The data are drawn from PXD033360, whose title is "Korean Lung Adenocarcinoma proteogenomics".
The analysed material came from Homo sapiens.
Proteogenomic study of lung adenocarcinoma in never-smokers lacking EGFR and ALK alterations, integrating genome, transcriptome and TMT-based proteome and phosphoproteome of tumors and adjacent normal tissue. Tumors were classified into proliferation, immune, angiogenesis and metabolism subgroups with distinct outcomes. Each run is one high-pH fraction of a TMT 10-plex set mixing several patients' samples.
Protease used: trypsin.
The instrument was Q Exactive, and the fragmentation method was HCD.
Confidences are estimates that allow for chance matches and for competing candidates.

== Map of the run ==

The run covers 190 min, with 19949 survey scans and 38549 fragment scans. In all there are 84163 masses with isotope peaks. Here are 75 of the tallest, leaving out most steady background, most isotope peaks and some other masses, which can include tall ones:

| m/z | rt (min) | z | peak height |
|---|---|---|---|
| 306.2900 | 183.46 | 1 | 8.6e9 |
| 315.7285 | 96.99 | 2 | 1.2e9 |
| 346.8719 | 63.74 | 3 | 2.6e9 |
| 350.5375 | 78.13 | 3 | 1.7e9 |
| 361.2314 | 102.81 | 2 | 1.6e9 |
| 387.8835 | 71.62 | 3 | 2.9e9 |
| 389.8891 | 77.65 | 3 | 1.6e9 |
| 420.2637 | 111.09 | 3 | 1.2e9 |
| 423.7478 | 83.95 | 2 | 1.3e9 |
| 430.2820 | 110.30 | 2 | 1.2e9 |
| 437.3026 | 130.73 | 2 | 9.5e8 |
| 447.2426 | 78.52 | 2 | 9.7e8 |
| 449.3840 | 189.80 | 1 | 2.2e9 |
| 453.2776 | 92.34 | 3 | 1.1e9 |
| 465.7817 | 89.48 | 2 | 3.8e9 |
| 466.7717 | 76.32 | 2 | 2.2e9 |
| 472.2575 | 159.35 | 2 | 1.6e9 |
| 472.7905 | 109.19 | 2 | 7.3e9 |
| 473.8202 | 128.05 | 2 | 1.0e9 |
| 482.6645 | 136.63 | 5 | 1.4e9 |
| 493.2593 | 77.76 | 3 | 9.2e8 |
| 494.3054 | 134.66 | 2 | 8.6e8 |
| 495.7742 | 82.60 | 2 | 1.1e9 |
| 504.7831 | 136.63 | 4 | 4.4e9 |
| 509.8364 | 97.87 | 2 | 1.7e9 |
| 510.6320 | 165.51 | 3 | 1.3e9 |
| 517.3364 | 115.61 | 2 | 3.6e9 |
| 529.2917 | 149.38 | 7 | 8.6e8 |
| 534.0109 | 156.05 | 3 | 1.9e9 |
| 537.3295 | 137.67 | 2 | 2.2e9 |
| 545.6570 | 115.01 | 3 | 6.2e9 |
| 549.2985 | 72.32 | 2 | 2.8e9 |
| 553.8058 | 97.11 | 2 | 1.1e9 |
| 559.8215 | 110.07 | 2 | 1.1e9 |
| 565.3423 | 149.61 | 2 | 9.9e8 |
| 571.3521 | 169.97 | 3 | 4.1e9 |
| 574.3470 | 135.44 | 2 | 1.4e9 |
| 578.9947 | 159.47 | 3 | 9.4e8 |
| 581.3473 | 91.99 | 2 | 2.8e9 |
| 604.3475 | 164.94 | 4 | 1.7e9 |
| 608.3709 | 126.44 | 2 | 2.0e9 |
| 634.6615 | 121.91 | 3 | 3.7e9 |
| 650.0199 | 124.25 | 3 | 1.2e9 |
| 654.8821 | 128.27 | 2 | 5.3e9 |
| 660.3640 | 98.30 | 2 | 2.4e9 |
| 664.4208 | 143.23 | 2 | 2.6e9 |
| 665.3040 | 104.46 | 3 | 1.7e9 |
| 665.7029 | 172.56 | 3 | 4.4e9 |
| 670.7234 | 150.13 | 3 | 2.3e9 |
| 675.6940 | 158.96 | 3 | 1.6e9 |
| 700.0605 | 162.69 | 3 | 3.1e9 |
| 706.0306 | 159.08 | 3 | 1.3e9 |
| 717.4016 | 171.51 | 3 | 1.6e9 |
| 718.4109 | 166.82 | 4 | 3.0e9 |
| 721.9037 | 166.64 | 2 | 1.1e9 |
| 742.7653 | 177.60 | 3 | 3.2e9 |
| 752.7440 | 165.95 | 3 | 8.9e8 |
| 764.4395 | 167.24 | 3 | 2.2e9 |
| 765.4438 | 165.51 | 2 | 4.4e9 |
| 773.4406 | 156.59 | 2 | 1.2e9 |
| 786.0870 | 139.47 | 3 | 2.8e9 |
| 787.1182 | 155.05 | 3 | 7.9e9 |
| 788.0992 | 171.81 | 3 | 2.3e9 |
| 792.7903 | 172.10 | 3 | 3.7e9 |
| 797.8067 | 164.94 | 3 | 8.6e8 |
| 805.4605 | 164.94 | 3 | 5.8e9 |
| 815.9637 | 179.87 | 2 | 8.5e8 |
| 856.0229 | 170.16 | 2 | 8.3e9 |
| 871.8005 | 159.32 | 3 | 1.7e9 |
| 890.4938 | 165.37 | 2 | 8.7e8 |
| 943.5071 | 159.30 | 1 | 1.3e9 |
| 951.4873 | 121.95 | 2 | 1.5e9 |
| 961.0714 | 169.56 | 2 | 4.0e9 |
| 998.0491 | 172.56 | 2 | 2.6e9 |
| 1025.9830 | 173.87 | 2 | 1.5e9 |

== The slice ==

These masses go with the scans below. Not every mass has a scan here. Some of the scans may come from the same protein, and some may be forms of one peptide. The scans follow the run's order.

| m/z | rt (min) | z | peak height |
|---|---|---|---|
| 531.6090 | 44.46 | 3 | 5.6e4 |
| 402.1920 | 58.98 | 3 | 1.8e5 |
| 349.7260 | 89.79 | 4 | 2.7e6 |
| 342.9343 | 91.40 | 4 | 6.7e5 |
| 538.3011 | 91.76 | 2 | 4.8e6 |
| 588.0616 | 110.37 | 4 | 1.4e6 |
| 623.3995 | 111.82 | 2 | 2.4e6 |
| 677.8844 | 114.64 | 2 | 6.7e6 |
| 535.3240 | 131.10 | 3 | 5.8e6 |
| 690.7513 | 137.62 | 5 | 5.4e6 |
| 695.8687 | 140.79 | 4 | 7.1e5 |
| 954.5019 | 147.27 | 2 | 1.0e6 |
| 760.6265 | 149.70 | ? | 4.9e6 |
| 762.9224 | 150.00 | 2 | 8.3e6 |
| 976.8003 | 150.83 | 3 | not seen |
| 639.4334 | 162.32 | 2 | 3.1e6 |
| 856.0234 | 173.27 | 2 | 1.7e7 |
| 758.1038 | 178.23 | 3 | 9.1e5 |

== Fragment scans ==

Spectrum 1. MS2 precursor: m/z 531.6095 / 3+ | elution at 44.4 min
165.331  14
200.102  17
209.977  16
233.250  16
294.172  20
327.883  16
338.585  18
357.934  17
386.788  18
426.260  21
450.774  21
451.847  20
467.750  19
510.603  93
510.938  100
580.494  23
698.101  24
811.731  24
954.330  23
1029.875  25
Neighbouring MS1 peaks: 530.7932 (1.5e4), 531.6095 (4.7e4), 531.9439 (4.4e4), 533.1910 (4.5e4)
Proposed sequence: unidentified

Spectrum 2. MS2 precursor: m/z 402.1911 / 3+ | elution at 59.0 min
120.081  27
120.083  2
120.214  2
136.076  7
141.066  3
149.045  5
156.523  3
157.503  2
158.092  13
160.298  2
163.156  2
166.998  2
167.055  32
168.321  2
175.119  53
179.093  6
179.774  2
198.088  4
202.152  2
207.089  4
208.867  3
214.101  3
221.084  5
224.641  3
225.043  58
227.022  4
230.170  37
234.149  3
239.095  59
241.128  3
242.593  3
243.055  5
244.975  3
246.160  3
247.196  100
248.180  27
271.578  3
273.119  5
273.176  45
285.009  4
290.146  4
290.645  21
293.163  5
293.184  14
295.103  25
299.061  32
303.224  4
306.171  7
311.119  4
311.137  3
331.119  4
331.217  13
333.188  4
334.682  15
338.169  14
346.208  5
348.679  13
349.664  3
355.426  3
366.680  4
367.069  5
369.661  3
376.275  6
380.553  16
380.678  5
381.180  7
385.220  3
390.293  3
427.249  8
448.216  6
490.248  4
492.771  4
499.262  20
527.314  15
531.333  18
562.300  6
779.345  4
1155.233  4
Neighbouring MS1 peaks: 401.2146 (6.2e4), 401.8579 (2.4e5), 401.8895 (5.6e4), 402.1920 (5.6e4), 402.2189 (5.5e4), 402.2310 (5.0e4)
Proposed sequence: none found

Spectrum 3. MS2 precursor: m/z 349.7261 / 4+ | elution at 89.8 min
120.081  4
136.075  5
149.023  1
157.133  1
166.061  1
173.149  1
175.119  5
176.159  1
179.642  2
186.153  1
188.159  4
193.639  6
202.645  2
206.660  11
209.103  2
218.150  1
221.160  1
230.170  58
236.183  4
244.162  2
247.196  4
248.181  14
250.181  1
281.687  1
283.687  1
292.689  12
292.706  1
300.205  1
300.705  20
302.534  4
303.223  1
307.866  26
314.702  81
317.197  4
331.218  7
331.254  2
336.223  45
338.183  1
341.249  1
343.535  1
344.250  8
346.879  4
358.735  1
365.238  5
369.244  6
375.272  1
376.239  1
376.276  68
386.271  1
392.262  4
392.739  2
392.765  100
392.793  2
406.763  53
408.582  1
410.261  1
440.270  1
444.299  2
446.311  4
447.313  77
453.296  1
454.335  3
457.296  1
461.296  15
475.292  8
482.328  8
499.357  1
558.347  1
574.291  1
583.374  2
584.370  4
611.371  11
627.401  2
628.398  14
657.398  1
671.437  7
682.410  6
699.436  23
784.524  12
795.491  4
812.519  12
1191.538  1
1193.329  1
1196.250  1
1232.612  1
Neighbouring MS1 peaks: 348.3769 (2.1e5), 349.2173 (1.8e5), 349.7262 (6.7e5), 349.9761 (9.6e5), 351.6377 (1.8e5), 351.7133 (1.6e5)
Proposed sequence: [TMT6plex]-RIEALHAK[TMT6plex]
P(correct): 0.99
Also possible: none
Source protein: Charged multivesicular body protein 7 (CHMP7, Q8WUX9)
Labelled peaks: {"193.639": "b1++", "209.103": "int(HA)", "230.170": "whole tag", "250.181": "b2++", "292.689": "y3++", "314.702": "b3++", "317.197": "b6+++", "376.239": "y5-NH3++", "376.276": "y1+", "386.271": "b1+", "406.763": "b5++", "440.270": "y6-H2O++", "447.313": "y2+", "475.292": "b6++", "482.328": "b2-NH3+", "499.357": "b2+", "584.370": "y3+", "611.371": "b3-NH3+", "628.398": "b3+", "671.437": "a4+", "682.410": "b4-NH3+", "699.436": "b4+", "784.524": "a5+", "795.491": "b5-NH3+", "812.519": "b5+"}

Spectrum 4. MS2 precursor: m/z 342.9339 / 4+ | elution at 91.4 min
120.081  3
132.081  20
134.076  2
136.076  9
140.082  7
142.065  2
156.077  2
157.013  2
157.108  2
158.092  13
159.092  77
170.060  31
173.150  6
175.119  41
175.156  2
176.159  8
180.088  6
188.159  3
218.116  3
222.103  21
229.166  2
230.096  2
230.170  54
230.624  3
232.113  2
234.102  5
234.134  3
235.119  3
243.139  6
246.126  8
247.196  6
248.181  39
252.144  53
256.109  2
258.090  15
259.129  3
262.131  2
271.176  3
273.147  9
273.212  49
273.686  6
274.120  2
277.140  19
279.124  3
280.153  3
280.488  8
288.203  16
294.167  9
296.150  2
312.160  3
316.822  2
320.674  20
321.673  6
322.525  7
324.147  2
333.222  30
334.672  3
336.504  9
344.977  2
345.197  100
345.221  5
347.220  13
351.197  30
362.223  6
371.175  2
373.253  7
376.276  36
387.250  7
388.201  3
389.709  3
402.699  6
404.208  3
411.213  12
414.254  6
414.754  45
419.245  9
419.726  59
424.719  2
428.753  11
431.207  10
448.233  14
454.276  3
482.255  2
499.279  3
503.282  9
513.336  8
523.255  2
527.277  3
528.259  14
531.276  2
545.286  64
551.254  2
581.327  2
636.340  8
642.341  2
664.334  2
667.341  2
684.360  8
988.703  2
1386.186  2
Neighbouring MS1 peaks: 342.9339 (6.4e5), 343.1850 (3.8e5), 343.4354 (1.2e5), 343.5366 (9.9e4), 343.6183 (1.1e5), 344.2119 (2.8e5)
Proposed sequence: [TMT6plex]-DWHRPC[Carbamidomethyl]LR
P(correct): 0.99
Also possible: none
Source protein: Cysteine-rich protein 2 (CRIP2, P52943)
Labelled peaks: {"157.108": "y1-H2O+", "158.092": "y1-NH3+", "159.092": "W immonium", "175.119": "y1+", "230.096": "int(PC[Carbamidomethyl]-CO)", "230.170": "whole tag", "246.126": "int(C[Carbamidomethyl]L-CO)", "258.090": "int(PC[Carbamidomethyl])", "271.176": "y2-NH3+", "273.147": "y4++", "274.120": "int(C[Carbamidomethyl]L)", "280.153": "y6+++", "288.203": "y2+", "294.167": "int(HR)", "296.150": "int(WH-CO)", "324.147": "int(WH)", "334.672": "b3++", "345.197": "b1+", "351.197": "y5++", "371.175": "int(PC[Carbamidomethyl]L)", "404.208": "b4-NH3++", "411.213": "y6-NH3++", "419.726": "y6++", "431.207": "y3-NH3+", "448.233": "y3+", "503.282": "a2+", "527.277": "y4-H2O+", "528.259": "y4-NH3+", "531.276": "b2+", "545.286": "y4+", "551.254": "int(HRPC[Carbamidomethyl])", "684.360": "y5-NH3+"}

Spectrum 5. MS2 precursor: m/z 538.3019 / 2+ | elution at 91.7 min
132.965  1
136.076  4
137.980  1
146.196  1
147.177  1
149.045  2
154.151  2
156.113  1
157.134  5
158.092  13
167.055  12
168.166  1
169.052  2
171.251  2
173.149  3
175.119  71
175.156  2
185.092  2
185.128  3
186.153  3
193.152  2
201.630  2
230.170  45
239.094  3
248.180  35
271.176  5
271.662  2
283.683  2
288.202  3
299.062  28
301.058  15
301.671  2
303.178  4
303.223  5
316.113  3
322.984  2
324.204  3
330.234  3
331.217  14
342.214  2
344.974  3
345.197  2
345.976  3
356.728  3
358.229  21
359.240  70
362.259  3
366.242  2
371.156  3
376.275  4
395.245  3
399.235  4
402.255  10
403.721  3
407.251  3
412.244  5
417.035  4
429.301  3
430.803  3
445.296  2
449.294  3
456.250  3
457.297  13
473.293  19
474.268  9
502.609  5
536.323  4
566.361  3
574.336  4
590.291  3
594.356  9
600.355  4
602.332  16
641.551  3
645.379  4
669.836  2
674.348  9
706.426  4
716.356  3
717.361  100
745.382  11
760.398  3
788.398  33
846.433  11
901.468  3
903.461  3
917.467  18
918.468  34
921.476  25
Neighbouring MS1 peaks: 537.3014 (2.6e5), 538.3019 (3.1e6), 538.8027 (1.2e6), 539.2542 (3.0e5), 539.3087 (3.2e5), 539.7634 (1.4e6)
Proposed sequence: [TMT6plex]-TAAEDAIR
P(correct): 0.99
Also possible: none
Source protein: RNA-binding protein 4B (RBM4B, Q9BQ04) (or a close relative)
Labelled peaks: {"157.134": "int(AI-CO)", "158.092": "y1-NH3+", "175.119": "y1+", "185.128": "int(AI)", "230.170": "whole tag", "271.176": "y2-NH3+", "288.202": "y2+", "303.223": "a1+", "316.113": "int(AED)", "331.217": "b1+", "342.214": "y3-NH3+", "359.240": "y3+", "402.255": "b2+", "445.296": "a3+", "456.250": "y4-H2O+", "473.293": "b3+", "474.268": "y4+", "574.336": "a4+", "602.332": "b4+", "674.348": "y6+", "717.361": "b5+", "745.382": "y7+", "760.398": "a6+", "788.398": "b6+"}

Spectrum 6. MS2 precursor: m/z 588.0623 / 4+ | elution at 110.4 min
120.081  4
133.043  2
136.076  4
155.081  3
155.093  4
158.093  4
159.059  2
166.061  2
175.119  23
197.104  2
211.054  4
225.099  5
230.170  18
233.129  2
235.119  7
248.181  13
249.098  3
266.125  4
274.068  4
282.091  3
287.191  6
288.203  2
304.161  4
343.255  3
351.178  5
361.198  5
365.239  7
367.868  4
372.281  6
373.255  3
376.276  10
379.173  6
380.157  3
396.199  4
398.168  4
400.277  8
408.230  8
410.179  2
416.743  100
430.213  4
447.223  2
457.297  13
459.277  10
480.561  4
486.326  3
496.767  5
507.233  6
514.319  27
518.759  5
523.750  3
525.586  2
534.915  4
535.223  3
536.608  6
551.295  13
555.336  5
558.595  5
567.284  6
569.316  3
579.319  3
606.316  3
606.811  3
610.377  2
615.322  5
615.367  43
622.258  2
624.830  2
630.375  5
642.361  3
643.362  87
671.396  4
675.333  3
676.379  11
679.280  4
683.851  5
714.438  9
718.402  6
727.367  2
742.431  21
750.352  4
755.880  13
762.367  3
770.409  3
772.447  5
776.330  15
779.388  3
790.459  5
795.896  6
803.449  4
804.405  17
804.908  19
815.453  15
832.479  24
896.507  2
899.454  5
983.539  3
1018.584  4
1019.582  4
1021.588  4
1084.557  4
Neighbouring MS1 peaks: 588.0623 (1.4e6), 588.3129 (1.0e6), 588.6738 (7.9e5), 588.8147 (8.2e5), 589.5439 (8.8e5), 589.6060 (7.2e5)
Proposed sequence: [TMT6plex]-GLGGEVPGSHQGPDPYRQLR
P(correct): 0.99
Also possible: none
Source protein: Transmembrane protein 205 (TMEM205, Q6UW68)
Labelled peaks: {"136.076": "Y immonium", "155.081": "int(PG)", "158.093": "y1-NH3+", "175.119": "y1+", "197.104": "int(SH-CO)", "225.099": "int(SH)", "230.170": "whole tag", "266.125": "int(HQ)", "287.191": "b1+", "288.203": "y2+", "367.868": "y9+++", "372.281": "a2+", "379.173": "int(PGSH)", "398.168": "int(QGPD)", "400.277": "b2+", "408.230": "y6-NH3++", "410.179": "int(GSHQ)", "416.743": "y6++", "457.297": "b3+", "486.326": "a4+", "507.233": "int(PGSHQ)", "514.319": "b4+", "536.608": "y14+++", "551.295": "y9++", "555.336": "y4-NH3+", "606.316": "y10-H2O++", "606.811": "y10-NH3++", "615.322": "y10++", "615.367": "a5+", "624.830": "b11++", "643.362": "b5+", "675.333": "y11-NH3++", "683.851": "y11++", "714.438": "a6+", "718.402": "y5-NH3+", "727.367": "y12++", "742.431": "b6+", "755.880": "y13++", "795.896": "y14-NH3++", "804.405": "y14++", "804.908": "y14++ isotope", "815.453": "y6-NH3+", "832.479": "y6+", "896.507": "b8+", "983.539": "b9+", "1084.557": "y9-NH3+"}

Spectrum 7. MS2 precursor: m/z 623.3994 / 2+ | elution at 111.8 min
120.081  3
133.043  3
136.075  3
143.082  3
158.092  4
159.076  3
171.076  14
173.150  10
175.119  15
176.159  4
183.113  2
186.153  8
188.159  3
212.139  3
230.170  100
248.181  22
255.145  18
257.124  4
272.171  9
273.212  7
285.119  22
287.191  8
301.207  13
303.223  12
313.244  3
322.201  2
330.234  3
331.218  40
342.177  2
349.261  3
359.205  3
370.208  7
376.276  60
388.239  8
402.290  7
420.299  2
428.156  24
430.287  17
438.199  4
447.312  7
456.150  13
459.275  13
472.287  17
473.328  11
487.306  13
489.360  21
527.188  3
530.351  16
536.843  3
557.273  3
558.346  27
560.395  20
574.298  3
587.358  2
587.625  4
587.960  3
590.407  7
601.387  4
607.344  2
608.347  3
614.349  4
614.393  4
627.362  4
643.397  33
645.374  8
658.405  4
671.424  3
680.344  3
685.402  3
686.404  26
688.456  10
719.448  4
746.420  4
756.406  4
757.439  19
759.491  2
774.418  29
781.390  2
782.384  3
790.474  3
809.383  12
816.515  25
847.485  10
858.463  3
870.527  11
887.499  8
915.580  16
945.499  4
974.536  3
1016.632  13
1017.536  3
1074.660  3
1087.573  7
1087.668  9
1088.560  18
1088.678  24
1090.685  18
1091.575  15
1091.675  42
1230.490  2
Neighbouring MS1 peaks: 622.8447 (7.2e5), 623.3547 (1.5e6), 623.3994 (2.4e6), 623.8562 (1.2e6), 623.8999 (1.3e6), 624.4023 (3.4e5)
Proposed sequence: [TMT6plex]-TVGAQALK[TMT6plex]
P(correct): 0.99
Also possible: none
Source protein: L-serine dehydratase/L-threonine deaminase (SDS, P20132)
Labelled peaks: {"230.170": "whole tag", "257.124": "int(GAQ)", "303.223": "a1+", "331.218": "b1+", "376.276": "y1+", "402.290": "a2+", "430.287": "b2+", "487.306": "b3+", "489.360": "y2+", "530.351": "a4+", "558.346": "b4+", "560.395": "y3+", "614.393": "precursor-H2O++", "658.405": "a5+", "671.424": "y4-NH3+", "686.404": "b5+", "688.456": "y4+", "757.439": "b6+", "759.491": "y5+", "816.515": "y6+", "870.527": "b7+", "915.580": "y7+"}

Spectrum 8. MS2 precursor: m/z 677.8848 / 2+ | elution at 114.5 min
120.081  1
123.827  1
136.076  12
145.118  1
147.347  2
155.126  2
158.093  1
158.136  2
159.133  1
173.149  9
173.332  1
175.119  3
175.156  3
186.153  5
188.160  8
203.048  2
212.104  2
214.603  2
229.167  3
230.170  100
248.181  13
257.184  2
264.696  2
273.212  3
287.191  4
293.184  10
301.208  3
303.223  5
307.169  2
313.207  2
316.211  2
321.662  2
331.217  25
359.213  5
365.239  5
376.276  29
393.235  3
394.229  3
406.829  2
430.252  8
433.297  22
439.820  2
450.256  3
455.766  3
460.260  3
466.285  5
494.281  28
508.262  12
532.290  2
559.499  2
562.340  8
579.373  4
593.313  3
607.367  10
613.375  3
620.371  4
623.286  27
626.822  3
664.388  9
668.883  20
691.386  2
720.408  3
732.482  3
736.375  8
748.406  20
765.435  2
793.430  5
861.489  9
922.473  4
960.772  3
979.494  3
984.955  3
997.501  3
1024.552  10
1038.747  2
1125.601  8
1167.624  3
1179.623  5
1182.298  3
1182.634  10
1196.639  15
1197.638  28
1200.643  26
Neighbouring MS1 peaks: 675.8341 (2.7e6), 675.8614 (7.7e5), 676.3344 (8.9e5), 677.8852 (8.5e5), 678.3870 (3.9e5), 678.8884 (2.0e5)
Proposed sequence: [TMT6plex]-TYLGEEGK[TMT6plex]
P(correct): 0.99
Also possible: none
Source protein: N-terminal Xaa-Pro-Lys N-methyltransferase 1 (NTMT1, Q9BV86)
Labelled peaks: {"136.076": "Y immonium", "230.170": "whole tag", "303.223": "a1+", "331.217": "b1+", "376.276": "y1+", "433.297": "y2+", "466.285": "a2+", "494.281": "b2+", "562.340": "y3+", "579.373": "a3+", "607.367": "b3+", "664.388": "b4+", "668.883": "precursor-H2O++", "691.386": "y4+", "748.406": "y5+", "765.435": "a5+", "793.430": "b5+", "861.489": "y6+", "922.473": "b6+", "979.494": "b7+", "1024.552": "y7+"}

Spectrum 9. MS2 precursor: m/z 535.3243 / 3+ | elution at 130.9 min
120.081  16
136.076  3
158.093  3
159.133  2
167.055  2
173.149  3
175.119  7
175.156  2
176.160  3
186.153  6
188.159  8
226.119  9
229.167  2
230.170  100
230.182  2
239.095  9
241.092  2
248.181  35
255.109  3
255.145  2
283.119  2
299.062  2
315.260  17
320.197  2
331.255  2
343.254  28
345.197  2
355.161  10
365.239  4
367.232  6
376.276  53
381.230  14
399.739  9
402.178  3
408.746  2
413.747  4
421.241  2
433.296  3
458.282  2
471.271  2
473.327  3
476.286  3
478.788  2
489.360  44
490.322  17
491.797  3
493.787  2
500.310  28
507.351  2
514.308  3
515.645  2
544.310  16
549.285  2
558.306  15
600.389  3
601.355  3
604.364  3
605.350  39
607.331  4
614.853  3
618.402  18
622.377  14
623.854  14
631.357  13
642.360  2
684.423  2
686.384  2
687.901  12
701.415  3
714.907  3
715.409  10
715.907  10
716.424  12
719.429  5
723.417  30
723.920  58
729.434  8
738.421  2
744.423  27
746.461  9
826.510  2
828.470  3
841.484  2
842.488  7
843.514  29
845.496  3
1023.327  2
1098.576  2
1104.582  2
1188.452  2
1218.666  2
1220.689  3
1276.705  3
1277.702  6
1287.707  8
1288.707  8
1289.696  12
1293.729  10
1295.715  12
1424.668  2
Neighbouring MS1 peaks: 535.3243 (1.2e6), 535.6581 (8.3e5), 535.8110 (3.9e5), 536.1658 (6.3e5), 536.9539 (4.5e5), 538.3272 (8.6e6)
Proposed sequence: [TMT6plex]-LFDRPQELK[TMT6plex]
P(correct): 0.99
Also possible: none
Source protein: DENN domain-containing protein 4C (DENND4C, Q5VZ89)
Labelled peaks: {"120.081": "F immonium", "226.119": "int(PQ)", "230.170": "whole tag", "315.260": "a1+", "343.254": "b1+", "355.161": "int(PQE)", "376.276": "y1+", "381.230": "b4++", "413.747": "y5-NH3++", "421.241": "b5-NH3++", "489.360": "y2+", "490.322": "b2+", "491.797": "y6-NH3++", "493.787": "b6++", "500.310": "y6++", "558.306": "b7++", "600.389": "y3-H2O+", "605.350": "b3+", "614.853": "b8++", "618.402": "y3+", "631.357": "y8++", "729.434": "y4-NH3+", "744.423": "b4-NH3+", "746.461": "y4+", "841.484": "b5-NH3+", "843.514": "y5+", "1098.576": "b7-NH3+"}

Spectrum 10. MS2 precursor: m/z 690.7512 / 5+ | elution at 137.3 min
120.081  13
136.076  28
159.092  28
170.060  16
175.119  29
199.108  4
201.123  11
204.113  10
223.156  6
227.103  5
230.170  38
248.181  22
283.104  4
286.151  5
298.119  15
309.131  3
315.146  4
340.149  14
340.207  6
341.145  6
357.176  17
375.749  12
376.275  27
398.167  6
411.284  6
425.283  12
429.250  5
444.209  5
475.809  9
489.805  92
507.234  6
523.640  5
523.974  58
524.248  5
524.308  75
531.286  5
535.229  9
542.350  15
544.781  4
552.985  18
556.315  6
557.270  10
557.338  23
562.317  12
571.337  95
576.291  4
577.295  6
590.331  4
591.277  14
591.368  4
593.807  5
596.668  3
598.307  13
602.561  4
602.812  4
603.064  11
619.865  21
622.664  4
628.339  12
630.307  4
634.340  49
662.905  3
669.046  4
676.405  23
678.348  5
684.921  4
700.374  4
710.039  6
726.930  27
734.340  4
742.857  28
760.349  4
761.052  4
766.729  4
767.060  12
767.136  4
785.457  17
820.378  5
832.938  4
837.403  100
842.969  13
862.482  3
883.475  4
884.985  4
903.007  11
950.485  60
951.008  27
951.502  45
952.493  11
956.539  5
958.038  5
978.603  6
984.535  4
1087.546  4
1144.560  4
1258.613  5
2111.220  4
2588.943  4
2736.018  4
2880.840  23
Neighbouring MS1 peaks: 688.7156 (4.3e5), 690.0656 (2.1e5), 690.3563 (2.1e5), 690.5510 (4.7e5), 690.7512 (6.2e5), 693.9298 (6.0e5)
Proposed sequence: [TMT6plex]-YK[TMT6plex]VEYPIM[Oxidation]YSTDPENGHIFNC[Carbamidomethyl]IQR at M+1
P(correct): 0.90
Also possible: none
Source protein: Glutathione S-transferase 3, mitochondrial (MGST3, O14880)
Labelled peaks: {"120.081": "F immonium", "136.076": "Y immonium", "175.119": "y1+", "230.170": "whole tag", "286.151": "y2-NH3+", "309.131": "int(NGH)", "341.145": "int(PEN)", "375.749": "b2++", "398.167": "int(PENG)", "425.283": "b3++", "489.805": "b4++", "535.229": "int(PENGH)", "571.337": "b5++", "576.291": "y4+", "577.295": "y4+ isotope", "619.865": "b6++", "676.405": "b7++", "734.340": "y12-NH3++", "742.857": "y12++", "820.378": "y6-NH3+", "837.403": "y6+", "950.485": "y7+", "978.603": "b4+", "1087.546": "y8+", "1144.560": "y9+", "1258.613": "y10+"}

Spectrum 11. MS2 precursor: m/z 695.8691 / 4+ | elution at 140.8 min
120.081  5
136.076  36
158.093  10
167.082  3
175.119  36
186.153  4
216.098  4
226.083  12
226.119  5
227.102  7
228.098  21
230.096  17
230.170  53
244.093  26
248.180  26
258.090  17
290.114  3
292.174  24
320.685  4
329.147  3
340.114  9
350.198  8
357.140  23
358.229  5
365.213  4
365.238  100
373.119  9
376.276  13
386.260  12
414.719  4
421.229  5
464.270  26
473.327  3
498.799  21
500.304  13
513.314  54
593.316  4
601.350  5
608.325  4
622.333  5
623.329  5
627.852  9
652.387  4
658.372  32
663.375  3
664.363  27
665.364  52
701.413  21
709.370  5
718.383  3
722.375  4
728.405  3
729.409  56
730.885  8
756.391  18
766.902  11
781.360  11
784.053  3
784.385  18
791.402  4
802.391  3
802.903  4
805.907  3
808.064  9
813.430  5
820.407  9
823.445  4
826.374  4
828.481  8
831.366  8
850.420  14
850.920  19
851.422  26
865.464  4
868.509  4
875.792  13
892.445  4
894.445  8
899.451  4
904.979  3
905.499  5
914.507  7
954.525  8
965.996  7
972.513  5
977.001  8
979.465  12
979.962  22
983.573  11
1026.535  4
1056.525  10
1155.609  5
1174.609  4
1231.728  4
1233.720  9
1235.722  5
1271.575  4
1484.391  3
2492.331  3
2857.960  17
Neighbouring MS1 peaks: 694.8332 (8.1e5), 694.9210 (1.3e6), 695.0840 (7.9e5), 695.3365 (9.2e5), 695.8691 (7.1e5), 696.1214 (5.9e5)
Proposed sequence: [TMT6plex]-GVNTGAVGSYIYDRDPEGK[TMT6plex]VQP
P(correct): 0.99
Also possible: none
Source protein: Cysteine-rich protein 2 (CRIP2, P52943)
Labelled peaks: {"136.076": "Y immonium", "226.119": "y2-H2O+", "227.102": "y2-NH3+", "230.170": "whole tag", "386.260": "b2+", "500.304": "b3+", "601.350": "b4+", "627.852": "y9++", "658.372": "b5+", "701.413": "a6+", "729.409": "b6+", "766.902": "y11++", "813.430": "b19+++", "823.445": "y12++", "828.481": "b7+", "868.509": "y6-H2O+", "899.451": "b15++", "904.979": "y13++", "954.525": "b9-H2O+", "977.001": "y15++", "983.573": "y7+", "1026.535": "y16++"}

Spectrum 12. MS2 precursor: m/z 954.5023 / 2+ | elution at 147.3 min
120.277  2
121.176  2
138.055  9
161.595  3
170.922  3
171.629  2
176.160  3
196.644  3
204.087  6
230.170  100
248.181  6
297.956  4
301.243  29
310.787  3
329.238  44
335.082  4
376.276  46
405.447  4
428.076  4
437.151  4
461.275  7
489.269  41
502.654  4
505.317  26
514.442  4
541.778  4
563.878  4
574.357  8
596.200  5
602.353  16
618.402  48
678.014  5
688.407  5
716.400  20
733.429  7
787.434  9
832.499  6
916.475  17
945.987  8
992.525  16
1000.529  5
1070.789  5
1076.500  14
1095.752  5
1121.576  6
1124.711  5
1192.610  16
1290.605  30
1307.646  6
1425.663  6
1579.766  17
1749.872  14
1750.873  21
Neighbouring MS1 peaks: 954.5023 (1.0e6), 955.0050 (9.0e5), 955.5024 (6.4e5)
Proposed sequence: [TMT6plex]-VC[Carbamidomethyl]INAEC[Carbamidomethyl]VDIEK[TMT6plex]
P(correct): 0.99
Also possible: none
Source protein: Disintegrin and metalloproteinase domain-containing protein 28 (ADAM28, Q9UKQ2)
Labelled peaks: {"230.170": "whole tag", "301.243": "a1+", "329.238": "b1+", "376.276": "y1+", "461.275": "a2+", "489.269": "b2+", "505.317": "y2+", "574.357": "a3+", "602.353": "b3+", "618.402": "y3+", "716.400": "b4+", "733.429": "y4+", "787.434": "b5+", "832.499": "y5+", "916.475": "b6+", "945.987": "precursor-NH3++", "992.525": "y6+", "1076.500": "b7+", "1121.576": "y7+", "1192.610": "y8+", "1290.605": "b9+", "1579.766": "y11+"}

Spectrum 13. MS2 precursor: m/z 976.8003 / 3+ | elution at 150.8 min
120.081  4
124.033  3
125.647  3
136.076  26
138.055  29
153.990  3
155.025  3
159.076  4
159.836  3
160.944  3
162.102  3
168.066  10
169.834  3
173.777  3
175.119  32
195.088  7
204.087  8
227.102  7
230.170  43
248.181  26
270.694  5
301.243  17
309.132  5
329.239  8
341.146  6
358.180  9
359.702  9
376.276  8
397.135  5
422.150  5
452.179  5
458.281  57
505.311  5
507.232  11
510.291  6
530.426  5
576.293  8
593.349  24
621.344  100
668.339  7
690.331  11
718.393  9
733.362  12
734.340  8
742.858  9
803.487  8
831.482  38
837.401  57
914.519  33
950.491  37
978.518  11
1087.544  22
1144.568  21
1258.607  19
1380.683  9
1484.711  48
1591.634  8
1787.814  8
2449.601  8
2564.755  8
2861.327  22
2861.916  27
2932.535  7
Proposed sequence: [TMT6plex]-VEYPIM[Oxidation]YSTDPENGHIFNC[Carbamidomethyl]IQR
P(correct): 0.99
Also possible: none
Source protein: Glutathione S-transferase 3, mitochondrial (MGST3, O14880)
Labelled peaks: {"120.081": "F immonium", "136.076": "Y immonium", "175.119": "y1+", "195.088": "int(GH)", "227.102": "int(PE)", "230.170": "whole tag", "301.243": "a1+", "309.132": "int(NGH)", "329.239": "b1+", "341.146": "int(PEN)", "358.180": "int(PIM[Oxidation])", "422.150": "int(FNC[Carbamidomethyl])", "458.281": "b2+", "576.293": "y4+", "593.349": "a3+", "621.344": "b3+", "690.331": "y5+", "718.393": "b4+", "734.340": "y12-NH3++", "742.858": "y12++", "803.487": "a5+", "831.482": "b5+", "837.401": "y6+", "914.519": "b6-CH4SO+", "950.491": "y7+", "978.518": "b6+", "1087.544": "y8+", "1144.568": "y9+", "1258.607": "y10+", "1380.683": "b10-CH4SO+", "1484.711": "y12+", "1787.814": "y15+"}

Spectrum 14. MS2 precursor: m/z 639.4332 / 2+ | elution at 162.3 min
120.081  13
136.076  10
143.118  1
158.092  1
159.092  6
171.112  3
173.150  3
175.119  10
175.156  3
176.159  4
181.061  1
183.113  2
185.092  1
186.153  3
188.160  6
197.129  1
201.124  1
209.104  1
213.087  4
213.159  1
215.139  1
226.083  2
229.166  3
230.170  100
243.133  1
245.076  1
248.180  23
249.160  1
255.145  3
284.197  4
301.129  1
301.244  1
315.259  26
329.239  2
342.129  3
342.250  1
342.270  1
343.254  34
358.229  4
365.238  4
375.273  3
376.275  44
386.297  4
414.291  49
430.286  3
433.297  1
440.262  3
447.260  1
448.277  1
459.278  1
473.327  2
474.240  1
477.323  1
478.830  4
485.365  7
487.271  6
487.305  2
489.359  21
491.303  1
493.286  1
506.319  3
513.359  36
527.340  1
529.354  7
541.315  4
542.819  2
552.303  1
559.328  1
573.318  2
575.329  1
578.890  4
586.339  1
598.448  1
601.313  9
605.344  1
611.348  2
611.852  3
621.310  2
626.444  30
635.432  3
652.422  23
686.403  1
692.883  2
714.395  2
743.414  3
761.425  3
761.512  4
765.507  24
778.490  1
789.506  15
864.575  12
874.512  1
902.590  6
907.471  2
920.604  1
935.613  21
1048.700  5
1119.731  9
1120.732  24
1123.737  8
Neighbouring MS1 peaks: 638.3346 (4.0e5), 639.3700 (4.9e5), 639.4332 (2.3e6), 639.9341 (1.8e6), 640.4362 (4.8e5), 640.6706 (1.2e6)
Proposed sequence: [TMT6plex]-IAVLYLK[TMT6plex]
P(correct): 0.99
Also possible: none
Source protein: Disintegrin and metalloproteinase domain-containing protein 28 (ADAM28, Q9UKQ2)
Labelled peaks: {"136.076": "Y immonium", "143.118": "int(AV-CO)", "171.112": "int(AV)", "213.159": "int(VL)", "230.170": "whole tag", "284.197": "int(AVL)", "315.259": "a1+", "343.254": "b1+", "376.275": "y1+", "386.297": "a2+", "414.291": "b2+", "447.260": "int(AVLY)", "485.365": "a3+", "489.359": "y2+", "513.359": "b3+", "598.448": "a4+", "626.444": "b4+", "652.422": "y3+", "761.512": "a5+", "765.507": "y4+", "789.506": "b5+", "864.575": "y5+", "902.590": "b6+", "935.613": "y6+"}

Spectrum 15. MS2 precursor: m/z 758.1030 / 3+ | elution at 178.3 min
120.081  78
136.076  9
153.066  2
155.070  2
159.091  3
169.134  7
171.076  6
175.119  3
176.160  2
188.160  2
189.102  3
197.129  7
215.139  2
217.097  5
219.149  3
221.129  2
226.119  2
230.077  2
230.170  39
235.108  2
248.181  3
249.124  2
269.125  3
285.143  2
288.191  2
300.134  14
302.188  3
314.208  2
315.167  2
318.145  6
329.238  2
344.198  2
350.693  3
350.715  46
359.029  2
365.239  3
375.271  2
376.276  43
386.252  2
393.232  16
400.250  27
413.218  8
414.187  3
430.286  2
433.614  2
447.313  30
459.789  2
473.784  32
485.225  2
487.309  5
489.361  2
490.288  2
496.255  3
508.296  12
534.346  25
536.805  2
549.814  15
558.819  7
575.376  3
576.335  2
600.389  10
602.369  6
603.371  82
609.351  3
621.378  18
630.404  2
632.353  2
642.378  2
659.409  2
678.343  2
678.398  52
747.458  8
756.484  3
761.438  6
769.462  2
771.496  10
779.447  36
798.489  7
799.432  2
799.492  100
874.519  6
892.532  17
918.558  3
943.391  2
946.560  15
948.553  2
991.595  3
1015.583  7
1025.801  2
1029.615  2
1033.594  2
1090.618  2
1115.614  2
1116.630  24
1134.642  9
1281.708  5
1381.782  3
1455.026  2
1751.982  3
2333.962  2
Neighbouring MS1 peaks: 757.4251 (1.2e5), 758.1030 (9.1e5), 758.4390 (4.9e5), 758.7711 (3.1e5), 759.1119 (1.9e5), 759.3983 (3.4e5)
Proposed sequence: [TMT6plex]-YPLPVFSTFVLTGSSAK[TMT6plex]
P(correct): 0.99
Also possible: none
Source protein: DENN domain-containing protein 4C (DENND4C, Q5VZ89)
Labelled peaks: {"120.081": "F immonium", "136.076": "Y immonium", "169.134": "int(PV-CO)", "197.129": "int(PV)", "215.139": "int(LT)", "217.097": "int(FS-H2O)", "221.129": "int(TF-CO)", "230.170": "whole tag", "235.108": "int(FS)", "249.124": "int(TF)", "302.188": "y4-H2O++", "314.208": "int(VLT)", "344.198": "int(PVF)", "365.239": "a1+", "376.276": "y1+", "393.232": "b1+", "430.286": "y2-NH3+", "447.313": "y2+", "490.288": "b2+", "534.346": "y3+", "575.376": "a3+", "603.371": "b3+", "621.378": "y4+", "678.398": "y5+", "761.438": "y6-H2O+", "771.496": "a5+", "779.447": "y6+", "799.492": "b5+", "874.519": "y7-H2O+", "892.532": "y7+", "946.560": "b6+", "991.595": "y8+", "1015.583": "b7-H2O+", "1033.594": "b7+", "1116.630": "b8-H2O+", "1134.642": "b8+", "1281.708": "b9+"}

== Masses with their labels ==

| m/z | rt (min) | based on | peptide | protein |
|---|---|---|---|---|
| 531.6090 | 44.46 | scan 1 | unlabelled | - |
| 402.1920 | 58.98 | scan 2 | unlabelled | - |
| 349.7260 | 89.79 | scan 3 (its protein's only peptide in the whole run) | [TMT6plex]-RIEALHAK[TMT6plex] | CHMP7 (rests on one peptide) |
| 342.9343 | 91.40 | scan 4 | [TMT6plex]-DWHRPC[Carbamidomethyl]LR | CRIP2 |
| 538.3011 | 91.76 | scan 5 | [TMT6plex]-TAAEDAIR | RBM4B (or a close relative) |
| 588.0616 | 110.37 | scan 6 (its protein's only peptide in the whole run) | [TMT6plex]-GLGGEVPGSHQGPDPYRQLR | TMEM205 (rests on one peptide) |
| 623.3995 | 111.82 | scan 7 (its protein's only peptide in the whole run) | [TMT6plex]-TVGAQALK[TMT6plex] | SDS (rests on one peptide) |
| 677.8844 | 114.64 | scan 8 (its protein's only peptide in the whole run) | [TMT6plex]-TYLGEEGK[TMT6plex] | NTMT1 (rests on one peptide) |
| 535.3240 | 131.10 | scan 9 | [TMT6plex]-LFDRPQELK[TMT6plex] | DENND4C |
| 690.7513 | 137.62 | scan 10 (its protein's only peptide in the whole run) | [TMT6plex]-YK[TMT6plex]VEYPIM[Oxidation]YSTDPENGHIFNC[Carbamidomethyl]IQR at M+1 | MGST3 (rests on one peptide) |
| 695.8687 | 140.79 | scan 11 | [TMT6plex]-GVNTGAVGSYIYDRDPEGK[TMT6plex]VQP | CRIP2 |
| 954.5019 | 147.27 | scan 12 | [TMT6plex]-VC[Carbamidomethyl]INAEC[Carbamidomethyl]VDIEK[TMT6plex] | ADAM28 |
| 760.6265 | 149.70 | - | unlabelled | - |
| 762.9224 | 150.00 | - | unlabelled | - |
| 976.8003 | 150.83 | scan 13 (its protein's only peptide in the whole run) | [TMT6plex]-VEYPIM[Oxidation]YSTDPENGHIFNC[Carbamidomethyl]IQR | MGST3 (rests on one peptide) |
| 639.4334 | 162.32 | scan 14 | [TMT6plex]-IAVLYLK[TMT6plex] | ADAM28 |
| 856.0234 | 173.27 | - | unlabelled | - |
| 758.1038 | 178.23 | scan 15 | [TMT6plex]-YPLPVFSTFVLTGSSAK[TMT6plex] | DENND4C |

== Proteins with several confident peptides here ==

- Scans 4 and 11: 2 peptides of Cysteine-rich protein 2 (CRIP2, P52943). These scans cover residues 145-152 and 187-208 of its 208 residues.
- Scans 9 and 15: 2 peptides of DENN domain-containing protein 4C (DENND4C, Q5VZ89). These scans cover residues 250-266 and 718-726 of its 1909 residues.
- Scans 10 and 13: 2 peptides of Glutathione S-transferase 3, mitochondrial (MGST3, O14880). These scans cover residues 36-59 of its 152 residues.
- Scans 12 and 14: 2 peptides of Disintegrin and metalloproteinase domain-containing protein 28 (ADAM28, Q9UKQ2). These scans cover residues 67-73 and 611-622 of its 775 residues.